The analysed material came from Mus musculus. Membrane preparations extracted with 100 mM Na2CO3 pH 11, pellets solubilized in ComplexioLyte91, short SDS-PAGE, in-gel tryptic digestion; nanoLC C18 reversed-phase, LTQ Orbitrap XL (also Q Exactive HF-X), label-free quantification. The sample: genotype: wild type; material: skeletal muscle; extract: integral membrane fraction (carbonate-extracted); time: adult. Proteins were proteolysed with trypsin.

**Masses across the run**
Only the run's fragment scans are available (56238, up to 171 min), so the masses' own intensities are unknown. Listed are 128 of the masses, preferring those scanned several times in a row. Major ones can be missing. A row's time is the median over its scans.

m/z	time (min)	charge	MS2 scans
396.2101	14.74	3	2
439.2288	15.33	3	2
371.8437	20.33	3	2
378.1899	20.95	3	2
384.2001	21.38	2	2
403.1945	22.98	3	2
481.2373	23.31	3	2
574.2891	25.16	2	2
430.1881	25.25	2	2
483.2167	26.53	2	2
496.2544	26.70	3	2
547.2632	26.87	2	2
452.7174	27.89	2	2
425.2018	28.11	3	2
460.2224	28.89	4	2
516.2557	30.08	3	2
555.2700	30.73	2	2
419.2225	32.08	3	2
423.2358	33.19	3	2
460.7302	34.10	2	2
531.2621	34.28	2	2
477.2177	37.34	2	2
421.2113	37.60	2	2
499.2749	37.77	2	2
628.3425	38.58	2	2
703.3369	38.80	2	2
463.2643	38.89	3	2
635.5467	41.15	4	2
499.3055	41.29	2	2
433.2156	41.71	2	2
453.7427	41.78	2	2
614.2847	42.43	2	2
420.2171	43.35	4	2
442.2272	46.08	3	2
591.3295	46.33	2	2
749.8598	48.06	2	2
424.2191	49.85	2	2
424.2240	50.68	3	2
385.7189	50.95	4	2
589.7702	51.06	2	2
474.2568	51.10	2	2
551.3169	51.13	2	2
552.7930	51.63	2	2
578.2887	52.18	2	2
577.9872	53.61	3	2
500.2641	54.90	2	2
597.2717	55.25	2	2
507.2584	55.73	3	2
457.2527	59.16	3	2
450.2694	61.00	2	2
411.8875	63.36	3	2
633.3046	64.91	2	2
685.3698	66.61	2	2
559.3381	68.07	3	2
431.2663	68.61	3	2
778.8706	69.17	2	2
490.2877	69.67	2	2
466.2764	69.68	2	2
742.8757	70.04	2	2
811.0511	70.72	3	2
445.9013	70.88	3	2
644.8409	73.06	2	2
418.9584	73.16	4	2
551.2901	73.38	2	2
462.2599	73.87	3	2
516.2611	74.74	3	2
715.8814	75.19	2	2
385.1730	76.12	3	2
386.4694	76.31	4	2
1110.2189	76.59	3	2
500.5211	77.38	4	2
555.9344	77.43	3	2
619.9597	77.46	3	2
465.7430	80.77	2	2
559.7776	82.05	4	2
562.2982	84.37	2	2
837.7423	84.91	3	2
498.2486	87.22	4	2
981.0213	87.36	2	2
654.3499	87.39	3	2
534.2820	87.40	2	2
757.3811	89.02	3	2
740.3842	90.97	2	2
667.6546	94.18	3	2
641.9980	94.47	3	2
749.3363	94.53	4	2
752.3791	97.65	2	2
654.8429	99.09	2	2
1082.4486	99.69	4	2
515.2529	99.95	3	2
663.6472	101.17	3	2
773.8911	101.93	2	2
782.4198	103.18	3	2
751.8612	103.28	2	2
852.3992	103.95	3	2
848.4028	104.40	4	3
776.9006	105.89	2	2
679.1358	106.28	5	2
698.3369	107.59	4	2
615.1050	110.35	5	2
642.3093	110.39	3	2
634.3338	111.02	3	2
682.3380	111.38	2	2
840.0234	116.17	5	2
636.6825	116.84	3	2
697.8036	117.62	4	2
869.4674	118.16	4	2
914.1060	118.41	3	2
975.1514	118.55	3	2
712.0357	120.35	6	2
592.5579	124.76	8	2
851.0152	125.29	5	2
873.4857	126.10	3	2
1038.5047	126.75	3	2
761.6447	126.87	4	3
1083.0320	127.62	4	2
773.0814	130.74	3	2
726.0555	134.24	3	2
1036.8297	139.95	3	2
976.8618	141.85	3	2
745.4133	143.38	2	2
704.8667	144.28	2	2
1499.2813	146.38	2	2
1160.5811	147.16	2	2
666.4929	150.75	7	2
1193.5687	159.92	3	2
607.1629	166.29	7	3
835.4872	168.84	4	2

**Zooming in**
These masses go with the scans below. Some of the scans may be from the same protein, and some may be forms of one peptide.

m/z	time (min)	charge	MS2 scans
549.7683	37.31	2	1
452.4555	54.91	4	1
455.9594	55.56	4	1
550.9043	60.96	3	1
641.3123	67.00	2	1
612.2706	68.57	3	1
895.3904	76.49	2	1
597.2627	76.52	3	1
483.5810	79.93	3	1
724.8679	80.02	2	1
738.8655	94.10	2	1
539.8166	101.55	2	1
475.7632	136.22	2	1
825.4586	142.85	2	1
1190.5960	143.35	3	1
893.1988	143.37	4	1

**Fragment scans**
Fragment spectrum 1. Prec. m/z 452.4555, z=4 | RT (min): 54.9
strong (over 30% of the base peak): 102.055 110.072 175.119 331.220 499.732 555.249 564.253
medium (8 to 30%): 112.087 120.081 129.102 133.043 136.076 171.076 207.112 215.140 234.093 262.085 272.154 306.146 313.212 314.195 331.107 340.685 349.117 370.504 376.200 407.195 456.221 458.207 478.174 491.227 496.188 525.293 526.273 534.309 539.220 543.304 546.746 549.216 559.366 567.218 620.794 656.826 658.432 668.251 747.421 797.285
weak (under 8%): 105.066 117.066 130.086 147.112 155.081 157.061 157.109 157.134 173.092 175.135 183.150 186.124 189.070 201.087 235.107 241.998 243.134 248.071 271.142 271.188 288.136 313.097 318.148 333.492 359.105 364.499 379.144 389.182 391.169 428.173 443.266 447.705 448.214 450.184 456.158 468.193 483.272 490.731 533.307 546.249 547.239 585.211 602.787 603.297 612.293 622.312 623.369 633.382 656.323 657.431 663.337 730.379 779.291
Interpreted peaks:
y1	175.119
y2	331.220
y4	543.304
y4^2+	272.154
y5^2+	340.685
y6^2+	376.200
y7^2+	456.221
y8^2+	499.732
y8^3+	333.492
y9^2+	564.253
y10^2+	620.794
y11^2+	656.323
b2	262.085
b3	349.117
b4	496.188
b5	567.218
y1-18	157.109
y2-18	313.212
y2-17	314.195
y4-18	525.293
y4-17	526.273
y5-17	663.337
y7-17^2+	447.705
y8-18^2+	490.731
y8-17^2+	491.227
y9-18^2+	555.249
y10-17^2+	612.293
b3-18	331.107
b4-18	478.174
b5-18	549.216
a1	133.043
a2	234.093
a4	468.193
internal-SF-28	207.112
internal-LE-28	215.140
internal-SF	235.107
internal-LE	243.134
internal-SC(+57.02)	248.071
internal-SFA-18	288.136
internal-SFA	306.146
internal-TSFA	407.195
immonium E	102.055
immonium H	110.072
immonium R-17	112.087
immonium F	120.081
y11^2+ iso1	656.826
Rank 1: C(+57.02)TSFALESC(+57.02)AHPDRR
Estimated confidence: 99%
Runners-up: none found

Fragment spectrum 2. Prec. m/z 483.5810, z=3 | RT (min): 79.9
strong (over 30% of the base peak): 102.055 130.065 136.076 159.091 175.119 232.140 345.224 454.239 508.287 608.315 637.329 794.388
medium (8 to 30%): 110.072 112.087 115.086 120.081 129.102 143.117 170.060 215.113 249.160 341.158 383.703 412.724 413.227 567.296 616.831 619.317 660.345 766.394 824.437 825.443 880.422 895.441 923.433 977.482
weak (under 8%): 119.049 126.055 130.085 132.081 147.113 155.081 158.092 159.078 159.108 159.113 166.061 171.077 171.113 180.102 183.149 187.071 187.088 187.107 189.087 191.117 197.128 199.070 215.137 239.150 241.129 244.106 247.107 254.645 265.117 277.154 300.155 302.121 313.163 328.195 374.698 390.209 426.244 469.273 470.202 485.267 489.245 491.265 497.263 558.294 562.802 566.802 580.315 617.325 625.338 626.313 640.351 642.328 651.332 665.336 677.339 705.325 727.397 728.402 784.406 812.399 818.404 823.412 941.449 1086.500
Interpreted peaks:
y1	175.119
y2	232.140
y3	345.224
y4	508.287
y4^2+	254.645
y5	637.329
y6	823.412
y7	880.422
y8	977.482
y8^2+	489.245
y9^2+	567.296
y10^2+	616.831
y11^2+	660.345
b7	812.399
b8	941.449
y1-17	158.092
y2-17	215.113
y3-17	328.195
y4-17	491.265
y5-18	619.317
y9-18^2+	558.294
y11-18^2+	651.332
b2-18	199.070
b4-18	454.239
b6-18	608.315
b7-18	794.388
b8-18	923.433
b9-18	1086.500
a1	102.055
a2	189.087
a7	784.406
internal-LG-28	143.117
internal-PG	155.081
internal-SV-28	159.113
internal-LG	171.113
internal-SV	187.107
internal-GW	244.106
internal-YL-28	249.160
internal-YL	277.154
internal-PGW	341.158
internal-PGWE	470.202
internal-RPGW	497.263
immonium R-17	112.087
immonium Y	136.076
immonium W	159.091
Rank 1: ESVRPGWEYLGR
Estimated confidence: 99%
Runners-up: none found

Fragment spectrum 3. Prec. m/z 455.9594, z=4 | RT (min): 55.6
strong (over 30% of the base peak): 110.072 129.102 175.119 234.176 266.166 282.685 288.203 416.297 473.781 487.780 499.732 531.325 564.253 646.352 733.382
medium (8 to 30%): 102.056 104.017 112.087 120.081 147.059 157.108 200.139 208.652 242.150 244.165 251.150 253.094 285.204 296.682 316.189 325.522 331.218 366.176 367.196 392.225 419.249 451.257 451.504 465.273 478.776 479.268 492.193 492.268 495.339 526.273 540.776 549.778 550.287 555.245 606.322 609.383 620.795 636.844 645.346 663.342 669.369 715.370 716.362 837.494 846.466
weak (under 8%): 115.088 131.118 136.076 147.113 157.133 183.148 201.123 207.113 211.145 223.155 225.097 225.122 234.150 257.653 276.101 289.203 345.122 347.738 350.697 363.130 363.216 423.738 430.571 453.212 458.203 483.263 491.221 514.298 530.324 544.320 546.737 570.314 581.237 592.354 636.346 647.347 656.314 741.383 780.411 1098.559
Compared with scan 1, this peptide measures about 14.02 Da heavier. The peaks in common include scan 1's y1, y2, y8^2+, y9^2+, y10^2+ and y11^2+. Shifted by that mass: scan 1's b2 to 276.101, b3 to 363.130, b5 to 581.237.
Interpreted peaks:
y1	175.119
y2	331.218
y8^2+	499.732
y9^2+	564.253
y10^2+	620.795
y11^2+	656.314
b2	276.101
b3	363.130
b5	581.237
y1-18	157.108
y4-17	526.273
y6-18	733.382
y6-18^2+	367.196
y8-17^2+	491.221
y9-18^2+	555.245
b3-18	345.122
b4-18	492.193
a1	147.059
immonium E	102.056
immonium H	110.072
immonium R-17	112.087
immonium F	120.081
Rank 1: C(+71.04)TSFALESC(+57.02)AHPDRR
Estimated confidence: 70%
Runners-up: none found

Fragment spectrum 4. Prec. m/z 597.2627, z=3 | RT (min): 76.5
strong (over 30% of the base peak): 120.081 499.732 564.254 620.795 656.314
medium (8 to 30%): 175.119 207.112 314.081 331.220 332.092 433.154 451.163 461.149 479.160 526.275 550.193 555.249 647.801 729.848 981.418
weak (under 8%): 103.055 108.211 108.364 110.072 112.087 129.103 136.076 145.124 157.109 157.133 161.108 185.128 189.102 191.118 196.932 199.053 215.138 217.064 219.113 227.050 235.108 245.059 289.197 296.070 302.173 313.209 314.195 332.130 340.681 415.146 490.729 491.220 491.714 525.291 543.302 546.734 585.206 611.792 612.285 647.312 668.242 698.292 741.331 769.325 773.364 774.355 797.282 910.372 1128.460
Relative to scan 1, this peptide measures about 17.03 Da lighter. Recurring here: that scan's y1, y2, y4, y5^2+, y8^2+, y9^2+, y10^2+ and y11^2+. Shifted by that mass: that scan's b2 to 245.059, b3 to 332.092, b4 to 479.160, b5 to 550.193.
Interpreted peaks:
y1	175.119
y2	331.220
y4	543.302
y5^2+	340.681
y8^2+	499.732
y9^2+	564.254
y10^2+	620.795
y11^2+	656.314
y12^2+	729.848
y13^2+	773.364
b2	245.059
b3	332.092
b4	479.160
b5	550.193
y1-18	157.109
y2-18	313.209
y2-17	314.195
y4-18	525.291
y4-17	526.275
y8-18^2+	490.729
y8-17^2+	491.220
y9-18^2+	555.249
y10-18^2+	611.792
y10-17^2+	612.285
y11-18^2+	647.312
y11-17^2+	647.801
b2-18	227.050
b3-18	314.081
b4-18	461.149
a2	217.064
a4	451.163
internal-AL-28	157.133
internal-AL	185.128
internal-FA-28	191.118
internal-SF-28	207.112
internal-FA	219.113
internal-SF	235.108
immonium H	110.072
immonium R-17	112.087
immonium F	120.081
Rank 1: C(+39.99)TSFALESC(+57.02)AHPDRR
Estimated confidence: 75%
Runners-up: none found

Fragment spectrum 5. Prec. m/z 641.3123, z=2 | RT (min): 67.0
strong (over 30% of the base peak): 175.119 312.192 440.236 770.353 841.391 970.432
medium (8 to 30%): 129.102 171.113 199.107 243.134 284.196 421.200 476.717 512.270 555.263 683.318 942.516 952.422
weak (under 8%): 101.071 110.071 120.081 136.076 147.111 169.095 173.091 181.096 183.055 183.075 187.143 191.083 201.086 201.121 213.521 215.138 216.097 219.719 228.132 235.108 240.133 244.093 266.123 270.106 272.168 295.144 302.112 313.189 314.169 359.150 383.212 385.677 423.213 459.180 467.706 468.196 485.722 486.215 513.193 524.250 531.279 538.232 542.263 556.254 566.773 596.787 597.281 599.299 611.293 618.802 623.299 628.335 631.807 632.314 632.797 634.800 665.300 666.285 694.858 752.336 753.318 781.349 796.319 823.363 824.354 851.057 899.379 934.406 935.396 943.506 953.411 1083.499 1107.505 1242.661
Interpreted peaks:
y1	175.119
y3	383.212
y4	440.236
y5	555.263
y6	683.318
y7	770.353
y7^2+	385.677
y8	841.391
y8^2+	421.200
y9^2+	485.722
y10^2+	542.263
b2	199.107
b3	312.192
b5	512.270
b6	599.299
b10	970.432
b11	1107.505
y4-17	423.213
y5-17	538.232
y6-18	665.300
y6-17	666.285
y7-18	752.336
y7-17	753.318
y8-17	824.354
y9-18^2+	476.717
b2-18	181.096
b10-18	952.422
b10-17	953.411
a2	171.113
a3	284.196
precursor-18^2+	632.314
precursor-17^2+	632.797
internal-EA-28	173.091
internal-EA-18	183.075
internal-EA	201.086
internal-LE-28	215.138
internal-SQ	216.097
internal-LE	243.134
internal-QD	244.093
internal-GAH	266.123
internal-LEA	314.169
immonium Q	101.071
immonium H	110.071
Rank 1: (+27.99)-GLLEASQDGAHR
Estimated confidence: 90%
Runners-up: none found

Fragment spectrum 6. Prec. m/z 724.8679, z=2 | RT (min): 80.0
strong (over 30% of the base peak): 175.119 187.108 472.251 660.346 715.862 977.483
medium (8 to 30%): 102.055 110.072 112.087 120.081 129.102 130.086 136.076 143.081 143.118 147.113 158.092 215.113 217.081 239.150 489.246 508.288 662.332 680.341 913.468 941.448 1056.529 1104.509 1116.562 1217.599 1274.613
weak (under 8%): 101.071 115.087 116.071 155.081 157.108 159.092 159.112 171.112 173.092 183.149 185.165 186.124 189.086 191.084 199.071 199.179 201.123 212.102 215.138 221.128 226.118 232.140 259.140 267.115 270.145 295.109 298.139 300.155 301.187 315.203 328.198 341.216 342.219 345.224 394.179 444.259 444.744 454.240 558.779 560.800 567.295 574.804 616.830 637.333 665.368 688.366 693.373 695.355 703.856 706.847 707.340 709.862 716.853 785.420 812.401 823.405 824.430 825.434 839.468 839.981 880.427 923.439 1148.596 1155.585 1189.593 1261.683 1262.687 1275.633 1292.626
Same neutral mass as scan 2, in a different charge state and at about the same time. The peaks in common include that scan's y5, y6, y7, y8, y8^2+, y9^2+, y10^2+ and y11^2+.
Interpreted peaks:
y1	175.119
y2	232.140
y3	345.224
y4	508.288
y5	637.333
y6	823.405
y7	880.427
y8	977.483
y8^2+	489.246
y9^2+	567.295
y10^2+	616.830
y11^2+	660.346
b2	217.081
b4	472.251
b7	812.401
b8	941.448
b9	1104.509
b10	1217.599
b11	1274.613
y1-18	157.108
y1-17	158.092
y2-17	215.113
y3-17	328.198
y9-17	1116.562
y9-17^2+	558.779
b2-18	199.071
b3-18	298.139
b4-18	454.240
b8-18	923.439
a1	102.055
a2	189.086
a4	444.259
a10	1189.593
precursor-18^2+	715.862
internal-LG-28	143.118
internal-PG	155.081
internal-SV-28	159.112
internal-LG	171.112
internal-SV	187.108
immonium R-17	112.087
immonium Y	136.076
immonium W	159.092
Rank 1: ESVRPGWEYLGR
Estimated confidence: 99%
Runners-up: none found

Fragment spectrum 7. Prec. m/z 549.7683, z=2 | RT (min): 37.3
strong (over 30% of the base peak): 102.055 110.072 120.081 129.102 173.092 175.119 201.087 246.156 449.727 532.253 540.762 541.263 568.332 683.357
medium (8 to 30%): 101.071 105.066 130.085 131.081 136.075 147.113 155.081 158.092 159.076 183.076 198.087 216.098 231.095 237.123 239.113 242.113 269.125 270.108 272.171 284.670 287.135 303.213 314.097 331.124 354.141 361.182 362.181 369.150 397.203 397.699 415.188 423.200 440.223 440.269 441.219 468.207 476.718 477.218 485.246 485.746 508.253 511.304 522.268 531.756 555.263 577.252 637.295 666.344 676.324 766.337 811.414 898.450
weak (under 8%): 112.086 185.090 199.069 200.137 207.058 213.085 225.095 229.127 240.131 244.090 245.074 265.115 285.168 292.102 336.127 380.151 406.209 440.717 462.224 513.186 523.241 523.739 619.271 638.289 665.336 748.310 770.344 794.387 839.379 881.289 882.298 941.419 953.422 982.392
Interpreted peaks:
y1	147.113
y2	303.213
y3	440.269
y4	511.304
y5	568.332
y5^2+	284.670
y6	683.357
y7	811.414
y7^2+	406.209
y8	898.450
y8^2+	449.727
y9^2+	485.246
b2	201.087
b9^2+	476.718
y1-18	129.102
y1-17	130.085
y6-18	665.336
y7-17	794.387
y7-18^2+	397.203
y7-17^2+	397.699
y8-18^2+	440.717
y8-17^2+	441.219
b2-18	183.076
b3-18	270.108
b5-18	513.186
b9-17^2+	468.207
a1	102.055
a2	173.092
precursor-18^2+	540.762
precursor-17^2+	541.263
internal-AS-28	131.081
internal-AS	159.076
internal-SQ-18	198.087
internal-SQ	216.098
internal-QD	244.090
internal-ASQ-18	269.125
internal-ASQ	287.135
internal-SQD	331.124
immonium Q	101.071
immonium H	110.072
immonium R-17	112.086
y9^2+ iso1	485.746
Rank 1: EASQDGAHRK
Estimated confidence: 99%
Runners-up: none found

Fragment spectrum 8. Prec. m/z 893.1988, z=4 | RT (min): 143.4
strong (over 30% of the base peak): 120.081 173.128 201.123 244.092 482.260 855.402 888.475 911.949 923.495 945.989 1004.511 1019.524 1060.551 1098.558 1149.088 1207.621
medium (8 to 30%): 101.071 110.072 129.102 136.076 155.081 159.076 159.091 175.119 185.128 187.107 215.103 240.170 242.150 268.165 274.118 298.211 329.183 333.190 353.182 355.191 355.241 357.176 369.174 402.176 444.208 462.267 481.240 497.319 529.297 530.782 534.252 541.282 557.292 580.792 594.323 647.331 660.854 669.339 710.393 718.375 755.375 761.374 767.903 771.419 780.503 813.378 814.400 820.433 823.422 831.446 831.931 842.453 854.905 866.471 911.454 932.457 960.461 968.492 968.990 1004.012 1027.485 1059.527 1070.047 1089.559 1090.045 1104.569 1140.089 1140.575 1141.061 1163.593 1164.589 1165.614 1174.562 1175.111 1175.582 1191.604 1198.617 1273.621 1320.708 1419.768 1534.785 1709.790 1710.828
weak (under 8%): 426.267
Interpreted peaks:
y1	175.119
y8	866.471
y9	923.495
y10	1060.551
y10^2+	530.782
y11	1207.621
y12	1320.708
y12^2+	660.854
y13	1419.768
y13^2+	710.393
y14	1534.785
y14^2+	767.903
y15^2+	831.931
y16^2+	888.475
y17^2+	945.989
y18^2+	1019.524
y19^2+	1070.047
y20^2+	1098.558
y21^2+	1149.088
y22^2+	1198.617
b2	215.103
b4	369.174
b5	482.260
b7	755.375
b10	1027.485
b11	1174.562
b12	1273.621
y15-17^2+	823.422
y20-18^2+	1089.559
y20-17^2+	1090.045
y21-18^2+	1140.089
y21-17^2+	1140.575
a2	187.107
internal-PG	155.081
internal-TG	159.076
internal-LQ	242.150
internal-QD	244.092
internal-PGI	268.165
internal-SW	274.118
internal-DLQ	357.176
internal-SWQ	402.176
internal-PGISWQ	669.339
immonium Q	101.071
immonium H	110.072
immonium F	120.081
immonium W	159.091
Rank 1: VDPGISWQSGFVTGTFDLQDVLFHGGSSFTVLR
Estimated confidence: 99%
Runners-up: none found
Looks chimeric with: SLQDIIAILGMDELSEEDKLTVSR [z=3] - b2 201.123, b3 329.183, b4 444.208, y4 462.267, b5 557.292, y10 1163.593

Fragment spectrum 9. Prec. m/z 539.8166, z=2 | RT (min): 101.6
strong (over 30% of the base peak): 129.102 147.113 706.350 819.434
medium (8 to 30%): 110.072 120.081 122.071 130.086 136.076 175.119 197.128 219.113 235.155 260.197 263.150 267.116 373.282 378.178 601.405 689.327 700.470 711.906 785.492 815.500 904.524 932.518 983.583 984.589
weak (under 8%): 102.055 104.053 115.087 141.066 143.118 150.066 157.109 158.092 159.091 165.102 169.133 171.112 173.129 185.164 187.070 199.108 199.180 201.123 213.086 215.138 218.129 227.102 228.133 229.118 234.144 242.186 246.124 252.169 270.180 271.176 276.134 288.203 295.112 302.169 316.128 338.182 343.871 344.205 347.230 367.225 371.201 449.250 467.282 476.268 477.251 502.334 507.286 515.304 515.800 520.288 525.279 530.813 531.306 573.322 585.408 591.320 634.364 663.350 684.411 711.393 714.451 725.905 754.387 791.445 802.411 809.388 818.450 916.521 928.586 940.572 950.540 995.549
Interpreted peaks:
y1	147.113
y2	260.197
y3	373.282
b4	520.288
b5	591.320
b6	706.350
b7	819.434
b8	932.518
y1-18	129.102
y1-17	130.086
y2-18	242.186
b6-17	689.327
b7-17	802.411
a7	791.445
a8	904.524
precursor-18^2+	530.813
precursor-17^2+	531.306
immonium Y	136.076
Rank 1: RYSLADLLK
Estimated confidence: 85%
Runners-up: none found

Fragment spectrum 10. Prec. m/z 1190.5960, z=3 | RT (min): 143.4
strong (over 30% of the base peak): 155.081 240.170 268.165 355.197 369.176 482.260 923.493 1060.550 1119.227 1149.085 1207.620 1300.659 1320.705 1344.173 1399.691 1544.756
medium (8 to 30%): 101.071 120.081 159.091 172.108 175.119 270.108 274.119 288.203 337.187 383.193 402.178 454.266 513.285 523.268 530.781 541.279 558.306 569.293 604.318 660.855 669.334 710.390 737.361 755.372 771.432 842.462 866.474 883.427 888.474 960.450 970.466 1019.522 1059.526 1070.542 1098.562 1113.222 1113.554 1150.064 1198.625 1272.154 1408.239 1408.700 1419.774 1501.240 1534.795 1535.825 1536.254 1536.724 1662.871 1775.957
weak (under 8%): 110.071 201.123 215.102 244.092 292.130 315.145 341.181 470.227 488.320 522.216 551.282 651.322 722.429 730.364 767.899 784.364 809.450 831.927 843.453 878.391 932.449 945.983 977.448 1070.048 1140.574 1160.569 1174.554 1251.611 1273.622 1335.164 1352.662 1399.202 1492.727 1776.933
Same neutral mass as scan 8, at another charge and at about the same time. Recurring here: that scan's y15^2+, y16^2+, y17^2+, y18^2+, y19^2+, y20^2+, y21^2+ and y22^2+.
Interpreted peaks:
y1	175.119
y2	288.203
y4	488.320
y7	809.450
y8	866.474
y9	923.493
y10	1060.550
y10^2+	530.781
y11	1207.620
y11^2+	604.318
y12	1320.705
y12^2+	660.855
y13	1419.774
y13^2+	710.390
y14	1534.795
y14^2+	767.899
y15	1662.871
y15^2+	831.927
y16	1775.957
y16^2+	888.474
y17^2+	945.983
y18^2+	1019.522
y19^2+	1070.048
y20^2+	1098.562
y21^2+	1149.085
y22^2+	1198.625
y23^2+	1272.154
y24^2+	1300.659
y25^2+	1344.173
y27^2+	1501.240
y28^2+	1544.756
y31^3+	1119.227
b2	215.102
b4	369.176
b5	482.260
b6	569.293
b7	755.372
b8	883.427
b9	970.466
b11	1174.554
b12	1273.622
b25^2+	1352.662
y21-17^2+	1140.574
y25-18^2+	1335.164
y26-18^2+	1399.202
y26-17^2+	1399.691
y27-17^2+	1492.727
y28-17^2+	1536.254
b6-18	551.282
b7-18	737.361
a4	341.181
a5	454.266
internal-PG	155.081
internal-IS	201.123
internal-QD	244.092
internal-PGI	268.165
internal-DPG	270.108
internal-SW	274.119
internal-SGF	292.130
internal-WQ	315.145
internal-PGIS	355.197
internal-DPGI	383.193
internal-SWQ	402.178
internal-PGISW	541.279
internal-PGISWQ	669.334
immonium Q	101.071
immonium H	110.071
immonium F	120.081
immonium W	159.091
y19^2+ iso1	1070.542
Rank 1: VDPGISWQSGFVTGTFDLQDVLFHGGSSFTVLR
Estimated confidence: 99%
Runners-up: none found

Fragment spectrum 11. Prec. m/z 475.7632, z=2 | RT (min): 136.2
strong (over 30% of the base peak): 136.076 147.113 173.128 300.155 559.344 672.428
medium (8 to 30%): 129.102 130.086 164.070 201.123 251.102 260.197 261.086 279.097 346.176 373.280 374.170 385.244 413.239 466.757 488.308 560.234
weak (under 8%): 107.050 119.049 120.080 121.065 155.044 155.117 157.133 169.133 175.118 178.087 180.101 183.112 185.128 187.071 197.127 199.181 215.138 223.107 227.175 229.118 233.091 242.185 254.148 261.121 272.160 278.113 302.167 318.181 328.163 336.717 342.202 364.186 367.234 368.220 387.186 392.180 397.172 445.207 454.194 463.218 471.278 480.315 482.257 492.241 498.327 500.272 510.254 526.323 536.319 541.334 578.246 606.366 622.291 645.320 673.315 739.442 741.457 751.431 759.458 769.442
Relative to scan 9, this peptide measures about 128.11 Da lighter. Recurring here: scan 9's y1, y2 and y3. Shifted by that mass: that scan's b4 to 392.180 (b3 here), b5 to 463.218 (b4 here), b6 to 578.246 (b5 here).
Interpreted peaks:
y1	147.113
y2	260.197
y3	373.280
y4	488.308
y5	559.344
y6	672.428
y6^2+	336.717
y7	759.458
b2	279.097
b3	392.180
b4	463.218
b5	578.246
y1-18	129.102
y1-17	130.086
y2-18	242.185
y4-17	471.278
y5-18	541.334
b2-18	261.086
b3-18	374.170
b4-18	445.207
b5-18	560.234
b6-18	673.315
a1	164.070
a2	251.102
a3	364.186
precursor-18^2+	466.757
internal-LA-28	157.133
internal-SL-28	173.128
internal-SL-18	183.112
internal-LA	185.128
internal-AD	187.071
internal-LL-28	199.181
internal-SL	201.123
internal-LL	227.175
internal-DL	229.118
internal-SLA-18	254.148
internal-SLA	272.160
internal-LAD	300.155
internal-DLL	342.202
internal-SLAD	387.186
internal-LADL	413.239
immonium Y	136.076
Rank 1: (+27.99)-YSLADLLK
Estimated confidence: 75%
Runners-up: YS(+27.99)LADLLK (10%)
Positional isomers that this scan does not fully resolve.

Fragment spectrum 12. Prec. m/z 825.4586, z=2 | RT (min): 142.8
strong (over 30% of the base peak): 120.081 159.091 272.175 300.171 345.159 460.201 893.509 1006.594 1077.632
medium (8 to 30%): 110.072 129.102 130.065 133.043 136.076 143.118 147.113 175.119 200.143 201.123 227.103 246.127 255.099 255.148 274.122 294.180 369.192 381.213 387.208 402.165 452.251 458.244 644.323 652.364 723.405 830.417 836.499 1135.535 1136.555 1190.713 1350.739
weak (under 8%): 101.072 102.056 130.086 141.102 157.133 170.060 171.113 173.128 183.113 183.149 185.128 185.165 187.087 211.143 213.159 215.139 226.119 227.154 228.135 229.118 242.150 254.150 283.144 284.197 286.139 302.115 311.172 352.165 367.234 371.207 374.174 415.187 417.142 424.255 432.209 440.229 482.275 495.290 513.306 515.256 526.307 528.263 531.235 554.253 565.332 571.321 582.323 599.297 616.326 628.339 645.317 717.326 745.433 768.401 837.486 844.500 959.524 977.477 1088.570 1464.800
Interpreted peaks:
y1	147.113
y2	294.180
y3	381.213
y4	452.251
y5	565.332
y6	652.364
y7	723.405
y9	893.509
y10	1006.594
y11	1077.632
y12	1190.713
y13	1350.739
b2	300.171
b3	460.201
b5	644.323
y1-18	129.102
y1-17	130.086
y10-17^2+	495.290
a2	272.175
a3	432.209
a5	616.326
internal-LG-28	143.118
internal-LA-28	157.133
internal-LG	171.113
internal-SL-28	173.128
internal-SL-18	183.113
internal-LA	185.128
internal-SL	201.123
internal-ALG	242.150
internal-LC(+57.02)-28	246.127
internal-LC(+57.02)	274.122
internal-LGL	284.197
internal-C(+57.02)LA	345.159
internal-LC(+57.02)L	387.208
internal-LC(+57.02)LA	458.244
immonium F	120.081
immonium C(cam)	133.043
immonium W	159.091
Rank 1: WLC(+57.02)LALGLASLASFK
Estimated confidence: 99%
Runners-up: none found

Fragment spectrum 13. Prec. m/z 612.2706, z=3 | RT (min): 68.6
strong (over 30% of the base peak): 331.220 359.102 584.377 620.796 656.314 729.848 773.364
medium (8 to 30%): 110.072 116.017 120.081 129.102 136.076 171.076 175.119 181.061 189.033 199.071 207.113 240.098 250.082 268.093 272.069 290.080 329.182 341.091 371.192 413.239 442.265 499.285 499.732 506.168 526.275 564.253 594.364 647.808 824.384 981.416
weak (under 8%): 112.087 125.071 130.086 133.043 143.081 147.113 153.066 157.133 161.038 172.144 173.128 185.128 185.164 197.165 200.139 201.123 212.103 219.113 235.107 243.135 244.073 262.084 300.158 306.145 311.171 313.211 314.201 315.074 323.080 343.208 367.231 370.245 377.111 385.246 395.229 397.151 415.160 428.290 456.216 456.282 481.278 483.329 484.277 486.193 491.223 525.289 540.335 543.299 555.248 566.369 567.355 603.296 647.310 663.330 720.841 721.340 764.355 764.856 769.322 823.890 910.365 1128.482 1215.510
Against scan 1, the neutral mass is about 28.00 Da heavier. The peaks in common include that scan's y1, y2, y4, y7^2+, y8^2+, y9^2+, y10^2+ and y11^2+. Shifted by that mass: scan 1's b2 to 290.080, b3 to 377.111.
Interpreted peaks:
y1	175.119
y2	331.220
y4	543.299
y7^2+	456.216
y8^2+	499.732
y9^2+	564.253
y10^2+	620.796
y11^2+	656.314
y12^2+	729.848
y13^2+	773.364
y14^2+	823.890
b1	189.033
b2	290.080
b3	377.111
y2-18	313.211
y4-18	525.289
y4-17	526.275
y5-17	663.330
y8-17^2+	491.223
y9-18^2+	555.248
y11-18^2+	647.310
y12-18^2+	720.841
y12-17^2+	721.340
y13-18^2+	764.355
y13-17^2+	764.856
b2-18	272.069
b3-18	359.102
b4-18	506.168
a1	161.038
a2	262.084
internal-AL-28	157.133
internal-AL	185.128
internal-SF-28	207.113
internal-FA	219.113
internal-SF	235.107
internal-LE	243.135
internal-SFA	306.145
immonium H	110.072
immonium R-17	112.087
immonium F	120.081
immonium C(cam)	133.043
y14^2+ iso1	824.384
Rank 1: (+27.99)-C(+57.02)TSFALESC(+57.02)AHPDRR
Estimated confidence: 90%
Runners-up: none found

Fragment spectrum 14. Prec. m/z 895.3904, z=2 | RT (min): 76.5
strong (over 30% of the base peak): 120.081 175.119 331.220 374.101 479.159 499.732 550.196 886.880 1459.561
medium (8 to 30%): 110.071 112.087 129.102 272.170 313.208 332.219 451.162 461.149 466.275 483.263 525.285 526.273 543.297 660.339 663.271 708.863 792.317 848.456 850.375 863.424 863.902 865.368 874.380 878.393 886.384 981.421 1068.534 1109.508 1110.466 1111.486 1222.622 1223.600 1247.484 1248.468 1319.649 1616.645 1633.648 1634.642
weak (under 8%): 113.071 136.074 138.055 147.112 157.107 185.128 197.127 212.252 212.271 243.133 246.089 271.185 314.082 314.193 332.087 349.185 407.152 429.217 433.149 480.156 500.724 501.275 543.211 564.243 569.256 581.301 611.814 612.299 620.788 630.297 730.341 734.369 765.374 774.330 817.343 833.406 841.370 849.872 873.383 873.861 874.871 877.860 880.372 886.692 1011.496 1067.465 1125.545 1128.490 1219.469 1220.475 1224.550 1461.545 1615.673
Relative to scan 1, the neutral mass is about 17.03 Da lighter. The peaks in common include scan 1's y1, y2, y4, y8^2+ and y10^2+. Shifted by that mass: scan 1's b3 to 332.087, b4 to 479.159, b5 to 550.196.
Interpreted peaks:
y1	175.119
y2	331.220
y4	543.297
y8^2+	499.732
y10^2+	620.788
b3	332.087
b4	479.159
b5	550.196
b6	663.271
b7	792.317
b11	1247.484
b13	1459.561
b14	1615.673
y1-18	157.107
y2-18	313.208
y2-17	314.193
y3-17	429.217
y4-18	525.285
y4-17	526.273
y6-17	734.369
y8-17	981.421
y9-18	1109.508
y9-17	1110.466
b3-18	314.082
b4-18	461.149
a4	451.162
precursor-18^2+	886.384
precursor-17^2+	886.880
internal-AL	185.128
internal-LE	243.133
immonium H	110.071
immonium R-17	112.087
immonium F	120.081
Rank 1: C(+39.99)TSFALESC(+57.02)AHPDRR
Estimated confidence: 70%
Runners-up: none found

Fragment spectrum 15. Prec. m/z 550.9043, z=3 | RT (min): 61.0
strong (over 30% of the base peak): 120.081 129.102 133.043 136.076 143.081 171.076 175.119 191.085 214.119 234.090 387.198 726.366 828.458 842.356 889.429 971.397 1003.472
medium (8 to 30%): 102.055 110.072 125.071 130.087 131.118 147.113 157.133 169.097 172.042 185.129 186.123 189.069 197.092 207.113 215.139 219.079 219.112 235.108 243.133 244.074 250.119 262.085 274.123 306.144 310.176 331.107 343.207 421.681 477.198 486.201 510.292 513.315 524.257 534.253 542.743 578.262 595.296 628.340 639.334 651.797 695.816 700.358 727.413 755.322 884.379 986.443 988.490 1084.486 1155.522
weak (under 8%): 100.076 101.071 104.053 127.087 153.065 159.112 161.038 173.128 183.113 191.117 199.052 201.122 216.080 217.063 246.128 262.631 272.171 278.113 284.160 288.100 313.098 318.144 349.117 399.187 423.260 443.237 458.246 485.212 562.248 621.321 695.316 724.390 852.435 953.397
Relative to scan 1, this peptide measures about 156.10 Da lighter. Shared peaks include scan 1's b2, b3 and y1. Moved by the same mass, divided by the ion's charge: that scan's y4 to 387.198 (y3 here), y5^2+ to 262.631 (y4^2+ here), y8^2+ to 421.681 (y7^2+ here), y9^2+ to 486.201 (y8^2+ here), y10^2+ to 542.743 (y9^2+ here).
Interpreted peaks:
y1	175.119
y3	387.198
y4	524.257
y4^2+	262.631
y5	595.296
y6	755.322
y7	842.356
y7^2+	421.681
y8	971.397
y8^2+	486.201
y9	1084.486
y9^2+	542.743
y10	1155.522
y10^2+	578.262
y11^2+	651.797
y12^2+	695.316
b2	262.085
b3	349.117
y8-18	953.397
y8-18^2+	477.198
b2-18	244.074
b3-18	331.107
a1	133.043
a2	234.090
internal-SFA	306.144
immonium E	102.055
immonium H	110.072
immonium F	120.081
y12^2+ iso1	695.816
Rank 1: C(+57.02)TSFALESC(+57.02)AHPDR
Estimated confidence: 99%
Runners-up: none found

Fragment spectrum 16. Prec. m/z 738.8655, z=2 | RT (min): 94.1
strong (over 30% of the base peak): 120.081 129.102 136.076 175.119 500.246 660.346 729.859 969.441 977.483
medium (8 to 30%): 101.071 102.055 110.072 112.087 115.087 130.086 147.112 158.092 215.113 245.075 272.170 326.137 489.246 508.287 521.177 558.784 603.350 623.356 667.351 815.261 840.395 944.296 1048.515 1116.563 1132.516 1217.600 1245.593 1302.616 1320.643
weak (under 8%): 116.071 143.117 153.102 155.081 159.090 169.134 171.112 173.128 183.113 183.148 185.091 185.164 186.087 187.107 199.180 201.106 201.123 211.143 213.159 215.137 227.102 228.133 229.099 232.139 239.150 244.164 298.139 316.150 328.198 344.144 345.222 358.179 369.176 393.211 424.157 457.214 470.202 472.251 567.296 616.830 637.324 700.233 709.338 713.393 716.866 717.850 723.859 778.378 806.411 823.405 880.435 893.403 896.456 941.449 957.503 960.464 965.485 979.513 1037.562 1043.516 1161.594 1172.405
Relative to scan 6, the neutral mass is about 28.00 Da heavier. The peaks in common include that scan's y5, y6, y7, y8, y8^2+, y9^2+, y10^2+ and y11^2+. Moved by the same mass: scan 6's b2 to 245.075, b4 to 500.246, b7 to 840.395, b8 to 969.441, b9 to 1132.516.
Interpreted peaks:
y1	175.119
y2	232.139
y3	345.222
y4	508.287
y5	637.324
y6	823.405
y7	880.435
y8	977.483
y8^2+	489.246
y9^2+	567.296
y10^2+	616.830
y11^2+	660.346
b2	245.075
b3	344.144
b4	500.246
b7	840.395
b8	969.441
b9	1132.516
b10	1245.593
b11	1302.616
y1-17	158.092
y2-17	215.113
y3-17	328.198
y8-17	960.464
y9-17	1116.563
y9-17^2+	558.784
b3-18	326.137
a3	316.150
a4	472.251
a8	941.449
a10	1217.600
precursor-18^2+	729.859
internal-LG-28	143.117
internal-PG	155.081
internal-LG	171.112
internal-SV	187.107
internal-PGWE	470.202
immonium E	102.055
immonium R-17	112.087
immonium Y	136.076
immonium W	159.090
Rank 1: (+27.99)-ESVRPGWEYLGR
Estimated confidence: 80%
Runners-up: none found

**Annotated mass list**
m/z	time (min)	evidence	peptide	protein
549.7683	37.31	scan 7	EASQDGAHRK	Hhatl
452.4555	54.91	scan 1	C(+57.02)TSFALESC(+57.02)AHPDRR	Hhatl
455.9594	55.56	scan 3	C(+71.04)TSFALESC(+57.02)AHPDRR (uncertain)	Hhatl, if the peptide is right
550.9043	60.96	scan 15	C(+57.02)TSFALESC(+57.02)AHPDR	Hhatl
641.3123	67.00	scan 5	(+27.99)-GLLEASQDGAHR	Hhatl
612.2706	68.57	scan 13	(+27.99)-C(+57.02)TSFALESC(+57.02)AHPDRR	Hhatl
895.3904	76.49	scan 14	C(+39.99)TSFALESC(+57.02)AHPDRR (uncertain)	Hhatl, if the peptide is right
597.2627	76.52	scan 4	C(+39.99)TSFALESC(+57.02)AHPDRR (uncertain)	Hhatl, if the peptide is right
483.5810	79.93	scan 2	ESVRPGWEYLGR	Hhatl
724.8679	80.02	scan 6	ESVRPGWEYLGR	Hhatl
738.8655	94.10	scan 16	(+27.99)-ESVRPGWEYLGR (uncertain)	Hhatl, if the peptide is right
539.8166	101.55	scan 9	RYSLADLLK	Hhatl
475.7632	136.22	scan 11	(+27.99)-YSLADLLK (site uncertain)	Hhatl
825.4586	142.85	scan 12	WLC(+57.02)LALGLASLASFK	Hhatl
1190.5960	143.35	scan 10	VDPGISWQSGFVTGTFDLQDVLFHGGSSFTVLR	Hhatl
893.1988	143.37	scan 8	VDPGISWQSGFVTGTFDLQDVLFHGGSSFTVLR	Hhatl

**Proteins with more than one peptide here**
- Scans 1, 2, 5, 6, 7, 8, 9, 10, 11, 12, 13 and 15: 9 peptides of Protein-cysteine N-palmitoyltransferase HHAT-like protein (Hhatl, Q9D1G3). These scans cover residues 29-41, 45-56 and 139-209 of its 503 residues. Scans 3, 4, 14 and 16 may belong here too.